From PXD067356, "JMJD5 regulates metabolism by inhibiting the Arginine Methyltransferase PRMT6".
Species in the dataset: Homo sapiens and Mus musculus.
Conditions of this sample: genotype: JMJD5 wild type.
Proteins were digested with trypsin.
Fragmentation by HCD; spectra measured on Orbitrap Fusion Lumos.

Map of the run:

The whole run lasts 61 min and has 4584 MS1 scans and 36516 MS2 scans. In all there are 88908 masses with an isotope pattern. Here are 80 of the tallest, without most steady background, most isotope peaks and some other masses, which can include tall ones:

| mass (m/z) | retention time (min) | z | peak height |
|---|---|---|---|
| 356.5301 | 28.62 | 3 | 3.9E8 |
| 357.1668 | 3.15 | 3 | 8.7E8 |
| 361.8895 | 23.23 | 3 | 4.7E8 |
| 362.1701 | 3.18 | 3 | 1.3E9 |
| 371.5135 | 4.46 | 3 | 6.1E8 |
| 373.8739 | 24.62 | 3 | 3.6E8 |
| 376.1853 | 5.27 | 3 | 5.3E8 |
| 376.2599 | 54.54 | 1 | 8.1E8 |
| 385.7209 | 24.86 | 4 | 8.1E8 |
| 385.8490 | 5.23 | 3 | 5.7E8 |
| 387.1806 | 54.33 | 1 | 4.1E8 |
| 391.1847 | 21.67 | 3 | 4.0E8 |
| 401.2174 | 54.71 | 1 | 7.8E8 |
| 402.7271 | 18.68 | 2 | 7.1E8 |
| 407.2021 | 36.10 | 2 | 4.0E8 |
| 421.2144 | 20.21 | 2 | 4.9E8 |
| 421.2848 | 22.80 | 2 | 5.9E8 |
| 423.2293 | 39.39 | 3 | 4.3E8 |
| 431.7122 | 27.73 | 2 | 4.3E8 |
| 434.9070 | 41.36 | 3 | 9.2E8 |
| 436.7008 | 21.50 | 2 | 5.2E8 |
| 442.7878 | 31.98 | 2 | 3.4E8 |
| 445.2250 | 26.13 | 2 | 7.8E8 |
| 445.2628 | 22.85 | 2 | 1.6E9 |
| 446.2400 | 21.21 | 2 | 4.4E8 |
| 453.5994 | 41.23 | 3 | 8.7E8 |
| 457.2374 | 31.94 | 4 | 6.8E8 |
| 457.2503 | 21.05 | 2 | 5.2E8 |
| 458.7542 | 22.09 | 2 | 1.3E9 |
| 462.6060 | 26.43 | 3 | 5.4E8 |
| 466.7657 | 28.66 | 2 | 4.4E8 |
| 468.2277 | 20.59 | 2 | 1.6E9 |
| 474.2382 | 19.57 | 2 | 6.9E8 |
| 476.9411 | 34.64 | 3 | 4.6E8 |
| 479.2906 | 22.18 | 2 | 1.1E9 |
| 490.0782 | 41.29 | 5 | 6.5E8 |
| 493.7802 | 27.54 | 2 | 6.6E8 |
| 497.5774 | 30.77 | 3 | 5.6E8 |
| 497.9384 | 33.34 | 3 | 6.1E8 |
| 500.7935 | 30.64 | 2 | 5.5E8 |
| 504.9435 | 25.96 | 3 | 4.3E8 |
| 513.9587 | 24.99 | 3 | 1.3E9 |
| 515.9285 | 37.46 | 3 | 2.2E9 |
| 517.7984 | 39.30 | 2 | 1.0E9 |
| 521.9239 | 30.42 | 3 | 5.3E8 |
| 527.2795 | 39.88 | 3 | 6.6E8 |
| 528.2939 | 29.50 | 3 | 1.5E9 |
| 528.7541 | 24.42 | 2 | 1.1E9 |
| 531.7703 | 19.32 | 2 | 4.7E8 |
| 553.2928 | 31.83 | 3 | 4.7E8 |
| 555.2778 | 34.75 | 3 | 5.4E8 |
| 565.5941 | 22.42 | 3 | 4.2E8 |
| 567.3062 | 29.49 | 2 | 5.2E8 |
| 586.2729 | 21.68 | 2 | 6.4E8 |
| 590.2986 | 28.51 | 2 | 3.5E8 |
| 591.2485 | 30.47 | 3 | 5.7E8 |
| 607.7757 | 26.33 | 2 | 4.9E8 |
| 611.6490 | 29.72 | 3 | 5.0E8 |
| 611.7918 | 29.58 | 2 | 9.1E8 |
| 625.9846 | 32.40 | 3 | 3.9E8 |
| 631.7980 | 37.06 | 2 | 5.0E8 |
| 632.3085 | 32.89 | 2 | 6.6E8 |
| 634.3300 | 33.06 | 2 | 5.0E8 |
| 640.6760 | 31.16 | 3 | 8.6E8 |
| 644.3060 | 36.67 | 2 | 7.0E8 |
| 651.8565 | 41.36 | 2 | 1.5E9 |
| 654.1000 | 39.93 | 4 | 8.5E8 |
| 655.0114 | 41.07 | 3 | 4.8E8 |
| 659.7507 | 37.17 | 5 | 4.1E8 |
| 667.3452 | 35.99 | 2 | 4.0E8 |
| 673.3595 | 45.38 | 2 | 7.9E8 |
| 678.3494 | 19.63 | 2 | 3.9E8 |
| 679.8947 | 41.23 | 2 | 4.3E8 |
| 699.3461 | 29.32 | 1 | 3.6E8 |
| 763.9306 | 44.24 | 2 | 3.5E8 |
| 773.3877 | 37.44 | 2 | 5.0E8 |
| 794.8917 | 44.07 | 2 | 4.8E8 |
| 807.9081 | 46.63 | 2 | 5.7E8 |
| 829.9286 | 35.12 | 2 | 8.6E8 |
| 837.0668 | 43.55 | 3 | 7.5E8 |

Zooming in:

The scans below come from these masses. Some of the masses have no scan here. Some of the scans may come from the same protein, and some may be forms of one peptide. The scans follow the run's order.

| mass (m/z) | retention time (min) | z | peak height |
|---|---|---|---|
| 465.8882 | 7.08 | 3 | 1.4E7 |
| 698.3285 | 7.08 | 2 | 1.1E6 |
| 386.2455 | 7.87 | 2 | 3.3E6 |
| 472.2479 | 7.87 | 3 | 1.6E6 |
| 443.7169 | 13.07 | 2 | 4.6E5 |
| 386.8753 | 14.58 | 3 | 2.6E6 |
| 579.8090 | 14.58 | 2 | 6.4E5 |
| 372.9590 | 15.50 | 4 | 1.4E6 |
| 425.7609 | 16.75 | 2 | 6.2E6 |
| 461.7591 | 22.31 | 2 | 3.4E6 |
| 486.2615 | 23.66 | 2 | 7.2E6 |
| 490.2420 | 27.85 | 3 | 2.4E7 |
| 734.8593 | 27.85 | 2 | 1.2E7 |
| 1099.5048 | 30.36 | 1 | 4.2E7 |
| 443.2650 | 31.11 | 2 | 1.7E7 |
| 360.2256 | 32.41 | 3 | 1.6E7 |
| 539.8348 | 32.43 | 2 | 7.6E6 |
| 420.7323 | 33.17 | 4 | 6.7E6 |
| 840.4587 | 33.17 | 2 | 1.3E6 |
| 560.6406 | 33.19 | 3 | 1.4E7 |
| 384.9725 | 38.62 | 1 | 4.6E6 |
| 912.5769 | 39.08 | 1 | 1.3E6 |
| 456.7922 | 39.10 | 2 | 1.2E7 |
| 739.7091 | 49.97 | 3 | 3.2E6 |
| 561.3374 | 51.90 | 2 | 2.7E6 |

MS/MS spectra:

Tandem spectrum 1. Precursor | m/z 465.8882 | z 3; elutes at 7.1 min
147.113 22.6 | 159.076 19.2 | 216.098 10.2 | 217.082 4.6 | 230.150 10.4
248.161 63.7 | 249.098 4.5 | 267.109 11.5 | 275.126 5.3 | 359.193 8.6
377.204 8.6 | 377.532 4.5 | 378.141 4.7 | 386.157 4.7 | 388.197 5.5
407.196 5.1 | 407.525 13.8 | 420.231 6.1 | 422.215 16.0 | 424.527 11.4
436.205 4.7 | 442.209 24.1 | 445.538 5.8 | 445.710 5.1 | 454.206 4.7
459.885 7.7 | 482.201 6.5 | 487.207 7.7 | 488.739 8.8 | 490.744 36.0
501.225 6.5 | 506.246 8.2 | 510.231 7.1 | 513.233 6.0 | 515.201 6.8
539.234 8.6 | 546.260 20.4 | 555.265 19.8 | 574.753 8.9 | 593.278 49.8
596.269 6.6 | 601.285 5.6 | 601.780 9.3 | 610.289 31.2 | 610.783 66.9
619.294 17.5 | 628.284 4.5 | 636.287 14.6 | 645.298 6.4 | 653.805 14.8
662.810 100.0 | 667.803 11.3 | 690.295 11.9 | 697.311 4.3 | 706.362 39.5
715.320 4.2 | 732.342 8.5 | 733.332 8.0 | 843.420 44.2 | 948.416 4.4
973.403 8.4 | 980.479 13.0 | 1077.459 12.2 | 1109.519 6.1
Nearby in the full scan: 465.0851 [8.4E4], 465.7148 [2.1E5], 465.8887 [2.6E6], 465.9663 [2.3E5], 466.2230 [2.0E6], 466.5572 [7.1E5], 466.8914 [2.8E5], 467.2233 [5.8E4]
First choice: ASQEHHLSEETK (prob. 0.99)
Source protein: Breast cancer type 1 susceptibility protein (BRCA1, P38398)
Matched peaks:
* 147.113 = y1
* 248.161 = y2
* 377.204 = y3
* 506.246 = y4
* 593.278 = y5
* 706.362 = y6
* 843.420 = y7
* 422.215 = y7²⁺
* 980.479 = y8
* 490.744 = y8²⁺
* 1109.519 = y9
* 555.265 = y9²⁺
* 619.294 = y10²⁺
* 662.810 = y11²⁺
* 442.209 = y11³⁺
* 159.076 = b2
* 690.295 = b6
* 445.710 = b8²⁺
* 510.231 = b9²⁺
* 574.753 = b10²⁺
* 230.150 = y2-H2O
* 359.193 = y3-H2O
* 546.260 = y9-H2O²⁺
* 610.289 = y10-H2O²⁺
* 610.783 = y10-NH3²⁺
* 653.805 = y11-H2O²⁺
* 501.225 = b9-H2O²⁺
* 459.885 = p-H2O³⁺
* 216.098 = int SQ
* 217.082 = int SE
* 249.098 = int EH-H2O
* 267.109 = int EH
* 275.126 = int HH
* 482.201 = int SQEH

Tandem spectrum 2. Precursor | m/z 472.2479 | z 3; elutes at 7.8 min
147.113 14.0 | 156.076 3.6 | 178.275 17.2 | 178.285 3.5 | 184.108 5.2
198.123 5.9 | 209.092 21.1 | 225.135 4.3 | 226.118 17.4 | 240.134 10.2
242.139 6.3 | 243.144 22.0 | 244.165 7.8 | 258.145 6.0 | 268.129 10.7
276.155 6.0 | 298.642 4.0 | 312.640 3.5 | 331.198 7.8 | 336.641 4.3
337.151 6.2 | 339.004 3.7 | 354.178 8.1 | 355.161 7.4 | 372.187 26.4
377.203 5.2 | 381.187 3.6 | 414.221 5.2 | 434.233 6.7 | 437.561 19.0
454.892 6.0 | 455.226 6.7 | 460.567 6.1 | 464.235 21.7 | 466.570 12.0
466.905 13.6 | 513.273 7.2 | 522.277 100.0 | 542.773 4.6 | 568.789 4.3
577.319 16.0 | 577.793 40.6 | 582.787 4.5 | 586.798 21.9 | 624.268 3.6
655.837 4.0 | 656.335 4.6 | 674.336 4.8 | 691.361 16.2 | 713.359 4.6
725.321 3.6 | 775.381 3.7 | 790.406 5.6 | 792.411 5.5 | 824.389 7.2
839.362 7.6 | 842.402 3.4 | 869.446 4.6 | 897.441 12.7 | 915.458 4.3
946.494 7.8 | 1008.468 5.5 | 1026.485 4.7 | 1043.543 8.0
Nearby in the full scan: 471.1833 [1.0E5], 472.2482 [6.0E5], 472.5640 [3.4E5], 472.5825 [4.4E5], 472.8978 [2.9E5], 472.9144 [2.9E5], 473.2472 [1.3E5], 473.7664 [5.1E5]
First choice: NKEPGVERSSPSK (prob. 0.99)
Source protein: Breast cancer type 1 susceptibility protein (BRCA1, P38398)
Matched peaks:
* 147.113 = y1
* 331.198 = y3
* 790.406 = y7
* 946.494 = y9
* 1043.543 = y10
* 522.277 = y10²⁺
* 586.798 = y11²⁺
* 434.233 = y12³⁺
* 243.144 = b2
* 372.187 = b3
* 542.773 = b10²⁺
* 513.273 = y10-H2O²⁺
* 577.793 = y11-H2O²⁺
* 225.135 = b2-H2O
* 226.118 = b2-NH3
* 354.178 = b3-H2O
* 355.161 = b3-NH3
* 582.787 = b11-NH3²⁺
* 466.570 = p-NH3³⁺
* 240.134 = int KE-H2O
* 258.145 = int KE
* 466.905 = p-NH3³⁺ iso1
Probable co-eluting peptide: KHDNETNLSTEK/3 at m/z 472.56, with y2 276.155, y3 377.203, b3 381.187, y4 464.235, y5 577.319, y6 691.361, b6 725.321, y7 792.411, b7 839.362

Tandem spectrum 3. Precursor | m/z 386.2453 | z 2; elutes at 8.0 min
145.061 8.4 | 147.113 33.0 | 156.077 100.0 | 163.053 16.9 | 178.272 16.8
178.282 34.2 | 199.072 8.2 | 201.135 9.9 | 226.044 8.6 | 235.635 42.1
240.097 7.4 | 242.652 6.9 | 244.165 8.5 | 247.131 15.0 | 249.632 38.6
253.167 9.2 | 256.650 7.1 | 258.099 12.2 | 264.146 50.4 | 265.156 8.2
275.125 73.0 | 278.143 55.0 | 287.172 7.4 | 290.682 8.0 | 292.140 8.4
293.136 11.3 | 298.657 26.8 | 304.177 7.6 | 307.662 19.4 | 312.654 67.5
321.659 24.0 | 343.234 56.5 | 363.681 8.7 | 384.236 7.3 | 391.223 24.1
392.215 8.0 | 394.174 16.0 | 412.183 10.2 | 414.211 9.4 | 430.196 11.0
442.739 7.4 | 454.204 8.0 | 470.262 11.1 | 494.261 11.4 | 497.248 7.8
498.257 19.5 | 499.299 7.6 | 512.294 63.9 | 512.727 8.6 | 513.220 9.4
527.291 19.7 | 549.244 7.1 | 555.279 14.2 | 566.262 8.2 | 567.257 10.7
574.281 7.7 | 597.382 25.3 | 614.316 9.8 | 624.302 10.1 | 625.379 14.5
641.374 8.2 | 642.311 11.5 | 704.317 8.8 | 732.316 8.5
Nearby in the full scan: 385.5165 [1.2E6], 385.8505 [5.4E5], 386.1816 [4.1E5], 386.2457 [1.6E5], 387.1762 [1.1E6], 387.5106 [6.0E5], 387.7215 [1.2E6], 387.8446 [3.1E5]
First choice: unassigned

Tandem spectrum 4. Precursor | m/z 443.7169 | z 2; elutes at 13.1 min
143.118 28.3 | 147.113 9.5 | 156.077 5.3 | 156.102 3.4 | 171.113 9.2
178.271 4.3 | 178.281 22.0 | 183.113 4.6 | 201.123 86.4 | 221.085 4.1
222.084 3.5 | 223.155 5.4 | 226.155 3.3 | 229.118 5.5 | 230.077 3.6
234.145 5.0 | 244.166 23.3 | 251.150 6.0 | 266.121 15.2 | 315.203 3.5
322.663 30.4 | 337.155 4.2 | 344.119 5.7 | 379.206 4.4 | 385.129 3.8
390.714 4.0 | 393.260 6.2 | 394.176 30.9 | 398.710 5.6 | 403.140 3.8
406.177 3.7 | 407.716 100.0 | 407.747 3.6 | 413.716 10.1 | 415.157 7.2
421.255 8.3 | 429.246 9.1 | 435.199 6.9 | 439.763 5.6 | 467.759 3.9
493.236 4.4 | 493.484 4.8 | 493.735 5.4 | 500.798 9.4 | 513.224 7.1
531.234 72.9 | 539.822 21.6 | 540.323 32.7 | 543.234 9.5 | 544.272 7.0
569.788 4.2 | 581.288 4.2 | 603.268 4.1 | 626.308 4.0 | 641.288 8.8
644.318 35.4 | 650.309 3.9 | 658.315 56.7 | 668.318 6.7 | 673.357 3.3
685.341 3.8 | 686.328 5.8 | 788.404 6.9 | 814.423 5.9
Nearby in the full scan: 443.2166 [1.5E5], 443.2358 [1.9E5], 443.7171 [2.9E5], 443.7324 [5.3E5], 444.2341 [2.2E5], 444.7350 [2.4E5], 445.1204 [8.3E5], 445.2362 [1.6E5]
First choice: DINDNAPK (prob. 0.99)
Source protein: Protocadherin Fat 4 (FAT4, Q6V0I7) (or a close relative)
Matched peaks:
* 147.113 = y1
* 244.166 = y2
* 315.203 = y3
* 429.246 = y4
* 544.272 = y5
* 658.315 = y6
* 229.118 = b2
* 226.155 = y2-H2O
* 641.288 = y6-NH3
* 201.123 = a2
* 344.119 = int NDN
* 415.157 = int NDNA

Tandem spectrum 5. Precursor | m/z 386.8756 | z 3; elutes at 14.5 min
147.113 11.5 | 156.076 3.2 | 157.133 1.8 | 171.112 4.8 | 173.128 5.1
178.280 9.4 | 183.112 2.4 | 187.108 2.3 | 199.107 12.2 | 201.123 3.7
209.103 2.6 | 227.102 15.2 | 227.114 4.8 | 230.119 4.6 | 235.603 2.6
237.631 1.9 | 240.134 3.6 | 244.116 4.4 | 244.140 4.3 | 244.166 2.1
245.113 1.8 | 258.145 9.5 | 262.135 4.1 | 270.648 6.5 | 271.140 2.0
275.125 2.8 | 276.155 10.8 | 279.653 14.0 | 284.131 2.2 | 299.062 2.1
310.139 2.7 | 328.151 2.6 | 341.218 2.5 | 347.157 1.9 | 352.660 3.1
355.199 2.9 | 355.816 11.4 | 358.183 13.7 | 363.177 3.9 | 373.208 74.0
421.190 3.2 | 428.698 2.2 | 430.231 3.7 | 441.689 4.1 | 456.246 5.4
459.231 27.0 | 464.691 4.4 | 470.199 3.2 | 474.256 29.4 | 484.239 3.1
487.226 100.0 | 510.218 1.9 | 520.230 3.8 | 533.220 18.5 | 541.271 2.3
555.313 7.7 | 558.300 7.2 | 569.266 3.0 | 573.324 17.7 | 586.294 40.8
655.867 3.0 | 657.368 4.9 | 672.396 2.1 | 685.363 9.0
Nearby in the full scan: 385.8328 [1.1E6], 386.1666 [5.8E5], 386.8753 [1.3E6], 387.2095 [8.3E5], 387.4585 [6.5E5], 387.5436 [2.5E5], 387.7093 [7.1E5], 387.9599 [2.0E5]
First choice: SRNEVVTPEK (prob. 0.99)
Source protein: BRCA1-associated RING domain protein 1 (BARD1, Q99728)
Matched peaks:
* 147.113 = y1
* 276.155 = y2
* 373.208 = y3
* 187.108 = y3²⁺
* 474.256 = y4
* 237.631 = y4²⁺
* 573.324 = y5
* 672.396 = y6
* 244.140 = b2
* 358.183 = b3
* 487.226 = b4
* 244.116 = b4²⁺
* 586.294 = b5
* 685.363 = b6
* 258.145 = y2-H2O
* 355.199 = y3-H2O
* 456.246 = y4-H2O
* 555.313 = y5-H2O
* 227.114 = b2-NH3
* 470.199 = b4-NH3
* 235.603 = b4-NH3²⁺
* 569.266 = b5-NH3
* 459.231 = a4
* 558.300 = a5
* 657.368 = a6
* 171.112 = int TP-CO
* 173.128 = int VT-CO
* 183.112 = int VT-H2O
* 199.107 = int TP
* 201.123 = int VT
* 227.102 = int PE
* 310.139 = int TPE-H2O
* 328.151 = int TPE

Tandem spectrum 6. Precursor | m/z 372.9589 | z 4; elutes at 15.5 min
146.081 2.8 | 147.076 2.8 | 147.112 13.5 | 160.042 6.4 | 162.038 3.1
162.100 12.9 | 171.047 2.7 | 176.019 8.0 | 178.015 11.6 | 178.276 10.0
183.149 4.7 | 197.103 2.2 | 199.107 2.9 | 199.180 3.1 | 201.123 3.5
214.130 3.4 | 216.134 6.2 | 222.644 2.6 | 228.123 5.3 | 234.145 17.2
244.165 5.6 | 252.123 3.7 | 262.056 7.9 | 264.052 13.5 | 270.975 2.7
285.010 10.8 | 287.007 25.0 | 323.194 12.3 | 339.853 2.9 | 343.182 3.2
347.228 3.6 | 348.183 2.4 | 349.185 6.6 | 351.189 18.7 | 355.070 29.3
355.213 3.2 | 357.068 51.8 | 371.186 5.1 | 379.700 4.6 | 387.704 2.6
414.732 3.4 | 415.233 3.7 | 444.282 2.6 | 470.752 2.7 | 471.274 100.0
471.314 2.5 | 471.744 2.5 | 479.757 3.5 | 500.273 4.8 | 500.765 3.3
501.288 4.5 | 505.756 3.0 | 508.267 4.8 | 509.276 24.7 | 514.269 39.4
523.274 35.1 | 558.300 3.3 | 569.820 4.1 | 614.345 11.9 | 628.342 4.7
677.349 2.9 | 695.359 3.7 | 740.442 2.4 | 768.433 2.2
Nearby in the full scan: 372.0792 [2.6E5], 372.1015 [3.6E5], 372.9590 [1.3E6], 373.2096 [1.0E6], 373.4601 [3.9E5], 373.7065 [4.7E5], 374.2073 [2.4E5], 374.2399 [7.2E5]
First choice: RGHHNRLSSPISK (prob. 0.99)
Source protein: BRCA1-associated RING domain protein 1 (BARD1, Q99728)
Matched peaks:
* 147.112 = y1
* 234.145 = y2
* 347.228 = y3
* 444.282 = y4
* 222.644 = y4²⁺
* 501.288 = y9²⁺
* 569.820 = y10²⁺
* 214.130 = b2
* 351.189 = b3
* 379.700 = b6²⁺
* 479.757 = b8²⁺
* 523.274 = b9²⁺
* 349.185 = b9³⁺
* 628.342 = b11²⁺
* 216.134 = y2-H2O
* 197.103 = b2-NH3
* 371.186 = b6-NH3²⁺
* 470.752 = b8-H2O²⁺
* 514.269 = b9-H2O²⁺
* 323.194 = a3

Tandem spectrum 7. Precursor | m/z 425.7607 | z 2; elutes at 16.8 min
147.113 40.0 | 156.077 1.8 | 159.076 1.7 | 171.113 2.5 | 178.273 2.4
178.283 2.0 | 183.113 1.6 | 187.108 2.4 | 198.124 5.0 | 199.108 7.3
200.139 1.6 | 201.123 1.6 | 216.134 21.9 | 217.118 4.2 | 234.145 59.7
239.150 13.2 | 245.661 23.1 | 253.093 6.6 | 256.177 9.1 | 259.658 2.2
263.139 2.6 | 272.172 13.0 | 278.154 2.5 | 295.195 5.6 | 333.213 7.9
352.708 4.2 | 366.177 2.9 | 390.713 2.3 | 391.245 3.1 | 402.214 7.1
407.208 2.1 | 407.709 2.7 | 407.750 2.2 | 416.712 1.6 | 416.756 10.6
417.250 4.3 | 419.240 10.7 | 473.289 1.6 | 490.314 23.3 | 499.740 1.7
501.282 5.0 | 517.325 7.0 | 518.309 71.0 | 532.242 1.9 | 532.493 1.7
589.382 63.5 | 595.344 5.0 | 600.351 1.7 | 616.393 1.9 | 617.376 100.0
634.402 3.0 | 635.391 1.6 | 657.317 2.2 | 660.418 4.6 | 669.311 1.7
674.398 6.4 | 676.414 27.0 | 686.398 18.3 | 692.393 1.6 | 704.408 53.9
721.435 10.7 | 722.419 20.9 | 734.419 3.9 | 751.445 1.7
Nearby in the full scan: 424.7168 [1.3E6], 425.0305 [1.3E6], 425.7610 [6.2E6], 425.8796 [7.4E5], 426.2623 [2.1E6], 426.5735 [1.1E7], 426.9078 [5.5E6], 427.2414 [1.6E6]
First choice: VRYVVSK (prob. 0.99)
Source protein: BRCA1-associated RING domain protein 1 (BARD1, Q99728)
Matched peaks:
* 147.113 = y1
* 234.145 = y2
* 333.213 = y3
* 595.344 = y5
* 751.445 = y6
* 256.177 = b2
* 419.240 = b3
* 518.309 = b4
* 259.658 = b4²⁺
* 617.376 = b5
* 704.408 = b6
* 352.708 = b6²⁺
* 216.134 = y2-H2O
* 217.118 = y2-NH3
* 734.419 = y6-NH3
* 239.150 = b2-NH3
* 402.214 = b3-NH3
* 501.282 = b4-NH3
* 600.351 = b5-NH3
* 686.398 = b6-H2O
* 391.245 = a3
* 490.314 = a4
* 589.382 = a5
* 676.414 = a6
* 416.756 = p-H2O²⁺
* 417.250 = p-NH3²⁺
* 187.108 = int VS
* 263.139 = int YV

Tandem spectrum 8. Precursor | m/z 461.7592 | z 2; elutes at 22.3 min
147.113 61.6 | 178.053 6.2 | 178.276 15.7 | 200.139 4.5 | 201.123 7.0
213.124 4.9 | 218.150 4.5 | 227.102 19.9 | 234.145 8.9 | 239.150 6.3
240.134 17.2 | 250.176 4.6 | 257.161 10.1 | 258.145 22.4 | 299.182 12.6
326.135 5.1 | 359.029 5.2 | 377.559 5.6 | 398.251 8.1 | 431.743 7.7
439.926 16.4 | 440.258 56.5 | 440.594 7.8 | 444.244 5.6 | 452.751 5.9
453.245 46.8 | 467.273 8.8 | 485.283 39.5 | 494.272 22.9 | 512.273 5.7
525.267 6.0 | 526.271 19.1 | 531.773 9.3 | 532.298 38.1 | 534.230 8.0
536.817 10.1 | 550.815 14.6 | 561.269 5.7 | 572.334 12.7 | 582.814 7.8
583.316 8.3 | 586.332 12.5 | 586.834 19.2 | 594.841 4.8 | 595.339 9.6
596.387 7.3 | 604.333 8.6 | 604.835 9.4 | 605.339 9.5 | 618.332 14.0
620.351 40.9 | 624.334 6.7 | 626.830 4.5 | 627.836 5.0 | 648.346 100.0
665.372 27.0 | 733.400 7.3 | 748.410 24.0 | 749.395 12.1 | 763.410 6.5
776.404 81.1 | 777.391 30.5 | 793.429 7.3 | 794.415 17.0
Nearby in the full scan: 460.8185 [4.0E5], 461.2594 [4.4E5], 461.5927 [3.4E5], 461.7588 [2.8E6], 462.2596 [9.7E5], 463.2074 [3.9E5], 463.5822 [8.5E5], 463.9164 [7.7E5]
First choice: QLRSYQK (prob. 0.60)
Matched peaks:
* 147.113 = y1
* 525.267 = y4
* 398.251 = b3
* 485.283 = b4
* 648.346 = b5
* 776.404 = b6
* 257.161 = y2-H2O
* 258.145 = y2-NH3
* 467.273 = b4-H2O
* 620.351 = a5
* 748.410 = a6
* 452.751 = p-H2O²⁺
* 453.245 = p-NH3²⁺

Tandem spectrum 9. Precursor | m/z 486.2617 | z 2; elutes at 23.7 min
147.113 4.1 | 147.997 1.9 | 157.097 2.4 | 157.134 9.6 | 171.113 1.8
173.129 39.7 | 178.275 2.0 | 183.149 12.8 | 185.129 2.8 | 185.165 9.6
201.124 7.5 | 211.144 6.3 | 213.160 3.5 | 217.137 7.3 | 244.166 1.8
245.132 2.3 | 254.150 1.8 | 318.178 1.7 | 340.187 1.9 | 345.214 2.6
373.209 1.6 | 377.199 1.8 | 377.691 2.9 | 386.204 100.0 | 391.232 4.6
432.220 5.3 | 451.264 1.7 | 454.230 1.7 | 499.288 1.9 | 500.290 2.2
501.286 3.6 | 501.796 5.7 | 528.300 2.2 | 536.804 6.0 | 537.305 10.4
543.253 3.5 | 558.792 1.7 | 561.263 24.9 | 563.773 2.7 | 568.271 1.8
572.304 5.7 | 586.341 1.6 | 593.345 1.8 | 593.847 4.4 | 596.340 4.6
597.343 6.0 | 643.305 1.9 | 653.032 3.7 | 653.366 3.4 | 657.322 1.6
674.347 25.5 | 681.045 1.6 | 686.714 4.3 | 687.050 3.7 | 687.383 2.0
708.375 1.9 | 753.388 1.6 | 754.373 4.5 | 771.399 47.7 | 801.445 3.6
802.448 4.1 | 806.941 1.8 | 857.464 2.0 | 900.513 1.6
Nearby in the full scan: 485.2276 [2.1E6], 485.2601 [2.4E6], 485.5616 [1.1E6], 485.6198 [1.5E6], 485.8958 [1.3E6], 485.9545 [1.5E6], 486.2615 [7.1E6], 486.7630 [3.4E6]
First choice: SLPLENNGK (prob. 0.99)
Source protein: BRCA1-associated RING domain protein 1 (BARD1, Q99728)
Matched peaks:
* 147.113 = y1
* 318.178 = y3
* 432.220 = y4
* 561.263 = y5
* 674.347 = y6
* 771.399 = y7
* 386.204 = y7²⁺
* 201.124 = b2
* 543.253 = y5-H2O
* 657.322 = y6-NH3
* 753.388 = y7-H2O
* 754.373 = y7-NH3
* 377.199 = y7-H2O²⁺
* 377.691 = y7-NH3²⁺
* 173.129 = a2
* 183.149 = int LP-CO
* 211.144 = int LP
* 340.187 = int PLE
* 454.230 = int PLEN
* 568.271 = int PLENN

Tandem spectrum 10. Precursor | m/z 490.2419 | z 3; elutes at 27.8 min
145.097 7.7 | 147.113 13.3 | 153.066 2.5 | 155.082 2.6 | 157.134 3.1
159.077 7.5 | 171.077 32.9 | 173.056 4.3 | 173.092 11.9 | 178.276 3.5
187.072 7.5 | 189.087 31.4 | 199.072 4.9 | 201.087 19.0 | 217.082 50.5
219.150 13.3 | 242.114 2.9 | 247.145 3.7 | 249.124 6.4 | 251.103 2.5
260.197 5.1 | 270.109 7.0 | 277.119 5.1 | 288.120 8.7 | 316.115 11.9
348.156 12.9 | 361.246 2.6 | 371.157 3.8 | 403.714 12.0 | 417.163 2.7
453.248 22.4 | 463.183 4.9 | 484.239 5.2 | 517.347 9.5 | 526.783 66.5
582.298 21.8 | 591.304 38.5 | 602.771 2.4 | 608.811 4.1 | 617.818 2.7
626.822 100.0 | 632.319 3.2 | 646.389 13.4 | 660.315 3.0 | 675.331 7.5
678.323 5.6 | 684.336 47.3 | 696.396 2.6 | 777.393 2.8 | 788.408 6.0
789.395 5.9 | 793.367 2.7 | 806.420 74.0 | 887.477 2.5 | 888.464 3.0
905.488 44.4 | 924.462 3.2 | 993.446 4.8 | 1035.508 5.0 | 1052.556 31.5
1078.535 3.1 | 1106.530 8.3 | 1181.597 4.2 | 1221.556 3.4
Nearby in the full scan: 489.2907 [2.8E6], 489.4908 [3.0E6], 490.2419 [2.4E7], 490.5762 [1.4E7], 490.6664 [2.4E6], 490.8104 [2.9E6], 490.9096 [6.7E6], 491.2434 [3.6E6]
First choice: TDAEFVC(cam)ERTLK (prob. 0.99)
Source protein: Breast cancer type 1 susceptibility protein (BRCA1, P38398)
Matched peaks:
* 147.113 = y1
* 260.197 = y2
* 361.246 = y3
* 517.347 = y4
* 646.389 = y5
* 806.420 = y6
* 403.714 = y6²⁺
* 905.488 = y7
* 453.248 = y7²⁺
* 1052.556 = y8
* 526.783 = y8²⁺
* 1181.597 = y9
* 591.304 = y9²⁺
* 626.822 = y10²⁺
* 684.336 = y11²⁺
* 217.082 = b2
* 288.120 = b3
* 417.163 = b4
* 788.408 = y6-H2O
* 789.395 = y6-NH3
* 887.477 = y7-H2O
* 888.464 = y7-NH3
* 582.298 = y9-H2O²⁺
* 617.818 = y10-H2O²⁺
* 675.331 = y11-H2O²⁺
* 199.072 = b2-H2O
* 270.109 = b3-H2O
* 189.087 = a2
* 484.239 = p-H2O³⁺
* 159.077 = int DA-CO
* 173.092 = int AE-CO
* 187.072 = int DA
* 201.087 = int AE
* 219.150 = int FV-CO
* 247.145 = int FV
* 249.124 = int EF-CO
* 277.119 = int EF
* 316.115 = int DAE
* 348.156 = int AEF
* 463.183 = int DAEF

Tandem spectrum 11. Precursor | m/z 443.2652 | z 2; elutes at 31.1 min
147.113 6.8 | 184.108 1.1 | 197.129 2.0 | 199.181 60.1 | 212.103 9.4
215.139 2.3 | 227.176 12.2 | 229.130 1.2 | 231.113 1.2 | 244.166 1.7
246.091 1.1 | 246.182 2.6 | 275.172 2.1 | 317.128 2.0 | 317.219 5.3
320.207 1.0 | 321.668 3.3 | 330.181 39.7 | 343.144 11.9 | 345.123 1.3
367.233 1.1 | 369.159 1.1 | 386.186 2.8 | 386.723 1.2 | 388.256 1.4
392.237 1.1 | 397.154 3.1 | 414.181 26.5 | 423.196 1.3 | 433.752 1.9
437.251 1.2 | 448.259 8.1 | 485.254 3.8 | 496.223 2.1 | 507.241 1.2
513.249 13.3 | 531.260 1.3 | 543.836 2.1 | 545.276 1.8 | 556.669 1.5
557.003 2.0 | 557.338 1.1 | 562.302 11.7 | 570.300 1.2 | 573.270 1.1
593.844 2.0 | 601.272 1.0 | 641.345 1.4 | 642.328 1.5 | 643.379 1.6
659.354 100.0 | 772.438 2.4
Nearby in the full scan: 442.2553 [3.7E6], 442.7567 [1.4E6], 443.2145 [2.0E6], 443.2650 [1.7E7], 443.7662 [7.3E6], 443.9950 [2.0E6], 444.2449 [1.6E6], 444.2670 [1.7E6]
First choice: LLPNMAVK (prob. 0.99)
Source protein: BRCA1-associated RING domain protein 1 (BARD1, Q99728)
Matched peaks:
* 147.113 = y1
* 246.182 = y2
* 317.219 = y3
* 448.259 = y4
* 562.302 = y5
* 659.354 = y6
* 330.181 = y6²⁺
* 772.438 = y7
* 386.723 = y7²⁺
* 227.176 = b2
* 545.276 = y5-NH3
* 642.328 = y6-NH3
* 321.668 = y6-NH3²⁺
* 199.181 = a2
* 184.108 = int PN-CO
* 212.103 = int PN
* 246.091 = int NM
* 317.128 = int NMA
* 343.144 = int PNM
* 414.181 = int PNMA
* 513.249 = int PNMAV

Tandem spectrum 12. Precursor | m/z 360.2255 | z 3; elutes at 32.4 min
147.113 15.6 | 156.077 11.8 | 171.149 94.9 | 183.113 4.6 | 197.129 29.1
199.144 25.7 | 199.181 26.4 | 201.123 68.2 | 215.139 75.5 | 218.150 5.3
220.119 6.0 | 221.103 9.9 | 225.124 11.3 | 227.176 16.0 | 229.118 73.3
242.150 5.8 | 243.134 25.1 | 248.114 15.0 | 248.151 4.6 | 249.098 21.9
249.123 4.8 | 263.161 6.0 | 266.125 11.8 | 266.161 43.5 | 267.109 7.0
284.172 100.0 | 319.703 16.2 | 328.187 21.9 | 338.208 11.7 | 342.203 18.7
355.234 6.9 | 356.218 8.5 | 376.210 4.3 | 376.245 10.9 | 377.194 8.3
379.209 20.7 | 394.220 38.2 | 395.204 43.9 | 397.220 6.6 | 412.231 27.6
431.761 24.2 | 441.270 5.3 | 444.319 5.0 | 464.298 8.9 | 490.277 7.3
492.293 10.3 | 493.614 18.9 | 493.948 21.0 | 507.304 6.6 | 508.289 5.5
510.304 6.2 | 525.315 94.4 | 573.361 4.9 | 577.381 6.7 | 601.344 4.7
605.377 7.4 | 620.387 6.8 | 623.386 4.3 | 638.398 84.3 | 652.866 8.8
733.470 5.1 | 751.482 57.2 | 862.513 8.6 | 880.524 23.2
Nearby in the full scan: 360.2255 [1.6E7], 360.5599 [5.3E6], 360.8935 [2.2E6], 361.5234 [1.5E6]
First choice: VVELLLQHK (prob. 0.99)
Source protein: BRCA1-associated RING domain protein 1 (BARD1, Q99728)
Matched peaks:
* 147.113 = y1
* 284.172 = y2
* 412.231 = y3
* 525.315 = y4
* 263.161 = y4²⁺
* 638.398 = y5
* 319.703 = y5²⁺
* 751.482 = y6
* 376.245 = y6²⁺
* 880.524 = y7
* 199.144 = b2
* 328.187 = b3
* 441.270 = b4
* 266.161 = y2-H2O
* 394.220 = y3-H2O
* 395.204 = y3-NH3
* 507.304 = y4-H2O
* 508.289 = y4-NH3
* 862.513 = y7-H2O
* 431.761 = y7-H2O²⁺
* 171.149 = a2
* 199.181 = int LL-CO
* 201.123 = int VE-CO
* 215.139 = int EL-CO
* 225.124 = int EL-H2O
* 227.176 = int LL
* 229.118 = int VE
* 242.150 = int LQ
* 243.134 = int EL
* 266.125 = int QH
* 338.208 = int ELL-H2O
* 342.203 = int VEL
* 355.234 = int LLQ
* 356.218 = int ELL
* 379.209 = int LQH
* 492.293 = int LLQH

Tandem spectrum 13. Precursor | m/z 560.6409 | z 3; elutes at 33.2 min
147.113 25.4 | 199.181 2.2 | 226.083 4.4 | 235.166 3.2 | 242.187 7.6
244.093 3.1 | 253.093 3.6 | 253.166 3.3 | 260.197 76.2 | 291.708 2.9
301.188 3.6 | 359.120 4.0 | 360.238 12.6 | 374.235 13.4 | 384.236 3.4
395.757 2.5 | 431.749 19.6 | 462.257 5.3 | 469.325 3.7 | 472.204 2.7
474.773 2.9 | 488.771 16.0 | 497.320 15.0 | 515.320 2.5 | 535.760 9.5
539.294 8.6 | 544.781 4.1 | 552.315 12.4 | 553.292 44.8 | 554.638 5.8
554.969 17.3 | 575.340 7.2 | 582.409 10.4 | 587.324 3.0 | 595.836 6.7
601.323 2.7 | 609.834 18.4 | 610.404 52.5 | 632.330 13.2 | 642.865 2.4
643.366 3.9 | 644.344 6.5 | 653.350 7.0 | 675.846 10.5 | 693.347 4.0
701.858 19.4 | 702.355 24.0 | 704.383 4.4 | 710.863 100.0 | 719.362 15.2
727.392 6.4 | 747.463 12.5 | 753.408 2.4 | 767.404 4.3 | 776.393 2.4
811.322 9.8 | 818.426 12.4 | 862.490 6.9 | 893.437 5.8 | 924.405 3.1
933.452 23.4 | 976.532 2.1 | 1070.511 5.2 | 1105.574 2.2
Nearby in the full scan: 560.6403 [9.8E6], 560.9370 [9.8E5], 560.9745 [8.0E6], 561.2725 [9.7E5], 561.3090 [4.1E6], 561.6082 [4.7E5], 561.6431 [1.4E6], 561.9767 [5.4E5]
First choice: LRNLLHDNELSDLK (prob. 0.99)
Source protein: BRCA1-associated RING domain protein 1 (BARD1, Q99728)
Matched peaks:
* 147.113 = y1
* 260.197 = y2
* 462.257 = y4
* 575.340 = y5
* 704.383 = y6
* 818.426 = y7
* 933.452 = y8
* 1070.511 = y9
* 535.760 = y9²⁺
* 384.236 = b3
* 497.320 = b4
* 610.404 = b5
* 747.463 = b6
* 374.235 = b6²⁺
* 862.490 = b7
* 431.749 = b7²⁺
* 976.532 = b8
* 488.771 = b8²⁺
* 1105.574 = b9
* 553.292 = b9²⁺
* 609.834 = b10²⁺
* 653.350 = b11²⁺
* 710.863 = b12²⁺
* 767.404 = b13²⁺
* 242.187 = y2-H2O
* 253.166 = b2-NH3
* 544.781 = b9-NH3²⁺
* 601.323 = b10-NH3²⁺
* 644.344 = b11-H2O²⁺
* 701.858 = b12-H2O²⁺
* 702.355 = b12-NH3²⁺
* 469.325 = a4
* 582.409 = a5
* 554.638 = p-H2O³⁺
* 554.969 = p-NH3³⁺
* 226.083 = int NE-H2O
* 244.093 = int NE
* 253.093 = int HD
* 359.120 = int DNE
* 472.204 = int DNEL

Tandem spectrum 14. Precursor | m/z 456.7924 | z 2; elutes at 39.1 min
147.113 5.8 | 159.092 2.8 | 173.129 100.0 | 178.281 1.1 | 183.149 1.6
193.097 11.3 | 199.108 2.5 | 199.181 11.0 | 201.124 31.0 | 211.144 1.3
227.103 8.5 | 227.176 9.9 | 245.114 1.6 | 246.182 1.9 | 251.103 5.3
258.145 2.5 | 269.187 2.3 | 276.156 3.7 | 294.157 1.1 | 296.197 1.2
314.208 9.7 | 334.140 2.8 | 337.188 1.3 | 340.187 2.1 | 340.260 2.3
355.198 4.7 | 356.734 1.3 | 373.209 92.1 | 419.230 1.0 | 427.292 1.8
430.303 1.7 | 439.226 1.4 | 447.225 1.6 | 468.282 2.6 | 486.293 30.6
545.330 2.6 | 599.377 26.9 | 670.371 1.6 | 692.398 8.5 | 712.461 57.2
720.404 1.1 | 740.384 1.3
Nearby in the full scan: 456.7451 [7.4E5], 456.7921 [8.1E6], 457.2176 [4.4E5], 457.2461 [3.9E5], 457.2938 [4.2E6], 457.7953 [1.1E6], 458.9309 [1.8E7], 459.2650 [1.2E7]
First choice: SLLLLPEK (prob. 0.99)
Source protein: BRCA1-associated RING domain protein 1 (BARD1, Q99728)
Matched peaks:
* 147.113 = y1
* 276.156 = y2
* 373.209 = y3
* 486.293 = y4
* 599.377 = y5
* 712.461 = y6
* 356.734 = y6²⁺
* 201.124 = b2
* 314.208 = b3
* 427.292 = b4
* 258.145 = y2-H2O
* 355.198 = y3-H2O
* 468.282 = y4-H2O
* 296.197 = b3-H2O
* 173.129 = a2
* 183.149 = int LP-CO
* 199.108 = int PE-CO
* 199.181 = int LL-CO
* 211.144 = int LP
* 227.103 = int PE
* 227.176 = int LL
* 340.187 = int LPE
* 340.260 = int LLL

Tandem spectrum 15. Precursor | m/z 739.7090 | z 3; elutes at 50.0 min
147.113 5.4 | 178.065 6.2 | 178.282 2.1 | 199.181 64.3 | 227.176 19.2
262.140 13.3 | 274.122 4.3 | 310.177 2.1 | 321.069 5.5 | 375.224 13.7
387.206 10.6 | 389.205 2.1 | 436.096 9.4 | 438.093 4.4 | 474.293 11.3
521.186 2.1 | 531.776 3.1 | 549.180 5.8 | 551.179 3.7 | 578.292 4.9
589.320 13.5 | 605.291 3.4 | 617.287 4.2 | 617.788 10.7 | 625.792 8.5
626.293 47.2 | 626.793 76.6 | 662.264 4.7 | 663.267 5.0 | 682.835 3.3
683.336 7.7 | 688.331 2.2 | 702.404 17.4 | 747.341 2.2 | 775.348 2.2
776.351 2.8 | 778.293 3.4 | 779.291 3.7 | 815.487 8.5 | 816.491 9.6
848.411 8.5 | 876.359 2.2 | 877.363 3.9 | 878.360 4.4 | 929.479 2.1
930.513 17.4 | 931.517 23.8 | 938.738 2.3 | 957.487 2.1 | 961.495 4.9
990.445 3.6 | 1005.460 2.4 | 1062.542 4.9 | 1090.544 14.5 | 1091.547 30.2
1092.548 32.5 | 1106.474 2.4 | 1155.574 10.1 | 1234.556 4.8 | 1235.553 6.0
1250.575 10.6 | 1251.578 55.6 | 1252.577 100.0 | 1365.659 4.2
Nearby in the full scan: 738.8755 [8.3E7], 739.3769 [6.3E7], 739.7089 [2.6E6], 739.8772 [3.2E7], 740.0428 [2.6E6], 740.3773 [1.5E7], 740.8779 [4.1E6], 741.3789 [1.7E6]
First choice: RMSMVVSGLTPEEFMLVYK (prob. 0.90)
Source protein: Breast cancer type 1 susceptibility protein (BRCA1, P38398)
Matched peaks:
* 147.113 = y1
* 310.177 = y2
* 929.479 = y7
* 1155.574 = y9
* 578.292 = y9²⁺
* 605.291 = b5
* 848.411 = b8
* 961.495 = b9
* 1062.542 = b10
* 531.776 = b10²⁺
Probable co-eluting peptide: LIC(cam)C(cam)DILDVLDK/2 at m/z 738.88, with b2 227.176, y2 262.140, y3 375.224, b3 387.206, y4 474.293, y5 589.320, b5 662.264, y6 702.404, b6 775.348, y7 815.487, y8 930.513, y9 1090.544, y10 1250.575

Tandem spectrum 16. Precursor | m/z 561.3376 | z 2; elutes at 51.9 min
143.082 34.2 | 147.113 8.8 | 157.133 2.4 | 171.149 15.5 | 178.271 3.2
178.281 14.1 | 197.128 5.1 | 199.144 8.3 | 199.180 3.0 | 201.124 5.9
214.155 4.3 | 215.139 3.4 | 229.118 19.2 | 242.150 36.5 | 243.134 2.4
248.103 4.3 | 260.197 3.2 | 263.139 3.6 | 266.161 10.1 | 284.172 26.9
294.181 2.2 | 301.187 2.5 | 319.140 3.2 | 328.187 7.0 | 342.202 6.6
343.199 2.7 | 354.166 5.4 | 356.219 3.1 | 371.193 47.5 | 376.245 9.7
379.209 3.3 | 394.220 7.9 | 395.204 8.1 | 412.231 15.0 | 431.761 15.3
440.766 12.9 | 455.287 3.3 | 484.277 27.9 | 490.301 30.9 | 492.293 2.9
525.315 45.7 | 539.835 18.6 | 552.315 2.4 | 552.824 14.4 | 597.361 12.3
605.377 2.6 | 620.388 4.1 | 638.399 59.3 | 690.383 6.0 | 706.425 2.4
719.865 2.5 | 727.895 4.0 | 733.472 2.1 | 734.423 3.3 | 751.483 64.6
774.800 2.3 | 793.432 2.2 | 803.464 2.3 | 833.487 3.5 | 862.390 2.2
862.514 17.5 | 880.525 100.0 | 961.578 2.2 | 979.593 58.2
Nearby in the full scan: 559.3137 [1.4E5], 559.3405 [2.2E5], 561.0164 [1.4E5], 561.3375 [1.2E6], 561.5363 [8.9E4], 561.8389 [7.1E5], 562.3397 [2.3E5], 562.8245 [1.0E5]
Compared with scan 12, this peptide measures about 43.01 Da heavier. The peaks in common include scan 12's y1, y2, y3, y4, y5, y6, y6²⁺ and y7. Moved by the same mass: scan 12's b2 to 242.150, b3 to 371.193, b4 to 484.277.
First choice: (carb)-VVELLLQHK (prob. 0.90)
Source protein: BRCA1-associated RING domain protein 1 (BARD1, Q99728)
Matched peaks:
* 147.113 = y1
* 284.172 = y2
* 412.231 = y3
* 525.315 = y4
* 638.399 = y5
* 751.483 = y6
* 376.245 = y6²⁺
* 880.525 = y7
* 440.766 = y7²⁺
* 979.593 = y8
* 490.301 = y8²⁺
* 143.082 = b1
* 242.150 = b2
* 371.193 = b3
* 484.277 = b4
* 597.361 = b5
* 266.161 = y2-H2O
* 394.220 = y3-H2O
* 395.204 = y3-NH3
* 862.514 = y7-H2O
* 431.761 = y7-H2O²⁺
* 961.578 = y8-H2O
* 214.155 = a2
* 343.199 = a3
* 552.824 = p-NH3²⁺
* 201.124 = int VE-CO
* 215.139 = int EL-CO
* 229.118 = int VE
* 243.134 = int EL
* 342.202 = int VEL
* 356.219 = int ELL
* 379.209 = int LQH
* 455.287 = int VELL
* 492.293 = int LLQH

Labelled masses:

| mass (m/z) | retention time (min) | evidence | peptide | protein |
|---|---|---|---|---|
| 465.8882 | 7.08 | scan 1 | ASQEHHLSEETK | BRCA1 |
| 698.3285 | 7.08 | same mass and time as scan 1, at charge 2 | ASQEHHLSEETK | BRCA1 |
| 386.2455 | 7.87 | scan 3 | no label | - |
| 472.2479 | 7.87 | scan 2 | NKEPGVERSSPSK | BRCA1 |
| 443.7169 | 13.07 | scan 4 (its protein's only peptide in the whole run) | DINDNAPK | FAT4 (or a close relative) (rests on one peptide) |
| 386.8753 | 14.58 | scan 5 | SRNEVVTPEK | BARD1 |
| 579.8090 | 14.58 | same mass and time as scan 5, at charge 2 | SRNEVVTPEK | BARD1 |
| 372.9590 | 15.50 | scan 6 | RGHHNRLSSPISK | BARD1 |
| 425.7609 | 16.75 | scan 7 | VRYVVSK | BARD1 |
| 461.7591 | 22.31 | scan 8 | QLRSYQK (uncertain) | - |
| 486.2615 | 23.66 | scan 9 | SLPLENNGK | BARD1 |
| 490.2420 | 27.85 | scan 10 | TDAEFVC(cam)ERTLK | BRCA1 |
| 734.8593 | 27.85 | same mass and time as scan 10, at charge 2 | TDAEFVC(cam)ERTLK | BRCA1 |
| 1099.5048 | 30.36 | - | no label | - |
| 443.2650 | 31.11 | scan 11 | LLPNMAVK | BARD1 |
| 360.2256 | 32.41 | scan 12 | VVELLLQHK | BARD1 |
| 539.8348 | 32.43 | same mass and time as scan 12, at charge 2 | VVELLLQHK | BARD1 |
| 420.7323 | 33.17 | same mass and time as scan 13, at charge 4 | LRNLLHDNELSDLK | BARD1 |
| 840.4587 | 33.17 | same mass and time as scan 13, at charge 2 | LRNLLHDNELSDLK | BARD1 |
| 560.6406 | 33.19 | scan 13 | LRNLLHDNELSDLK | BARD1 |
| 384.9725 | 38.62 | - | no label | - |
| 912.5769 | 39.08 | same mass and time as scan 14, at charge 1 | SLLLLPEK | BARD1 |
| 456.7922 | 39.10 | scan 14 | SLLLLPEK | BARD1 |
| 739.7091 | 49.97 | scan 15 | RMSMVVSGLTPEEFMLVYK | BRCA1 |
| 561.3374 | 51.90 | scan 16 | (carb)-VVELLLQHK | BARD1 |

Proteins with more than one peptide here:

- Scans 1, 2, 10 and 15: 4 peptides of Breast cancer type 1 susceptibility protein (BRCA1, P38398). These scans cover residues 1279-1290, 1488-1500, 1649-1667 and 1691-1702 of its 1863 residues.
- Scans 5, 6, 7, 9, 11, 12, 13, 14 and 16: 8 peptides of BRCA1-associated RING domain protein 1 (BARD1, Q99728). These scans cover residues 111-124, 154-160, 293-302, 313-334, 416-423, 476-484 and 541-548 of its 777 residues.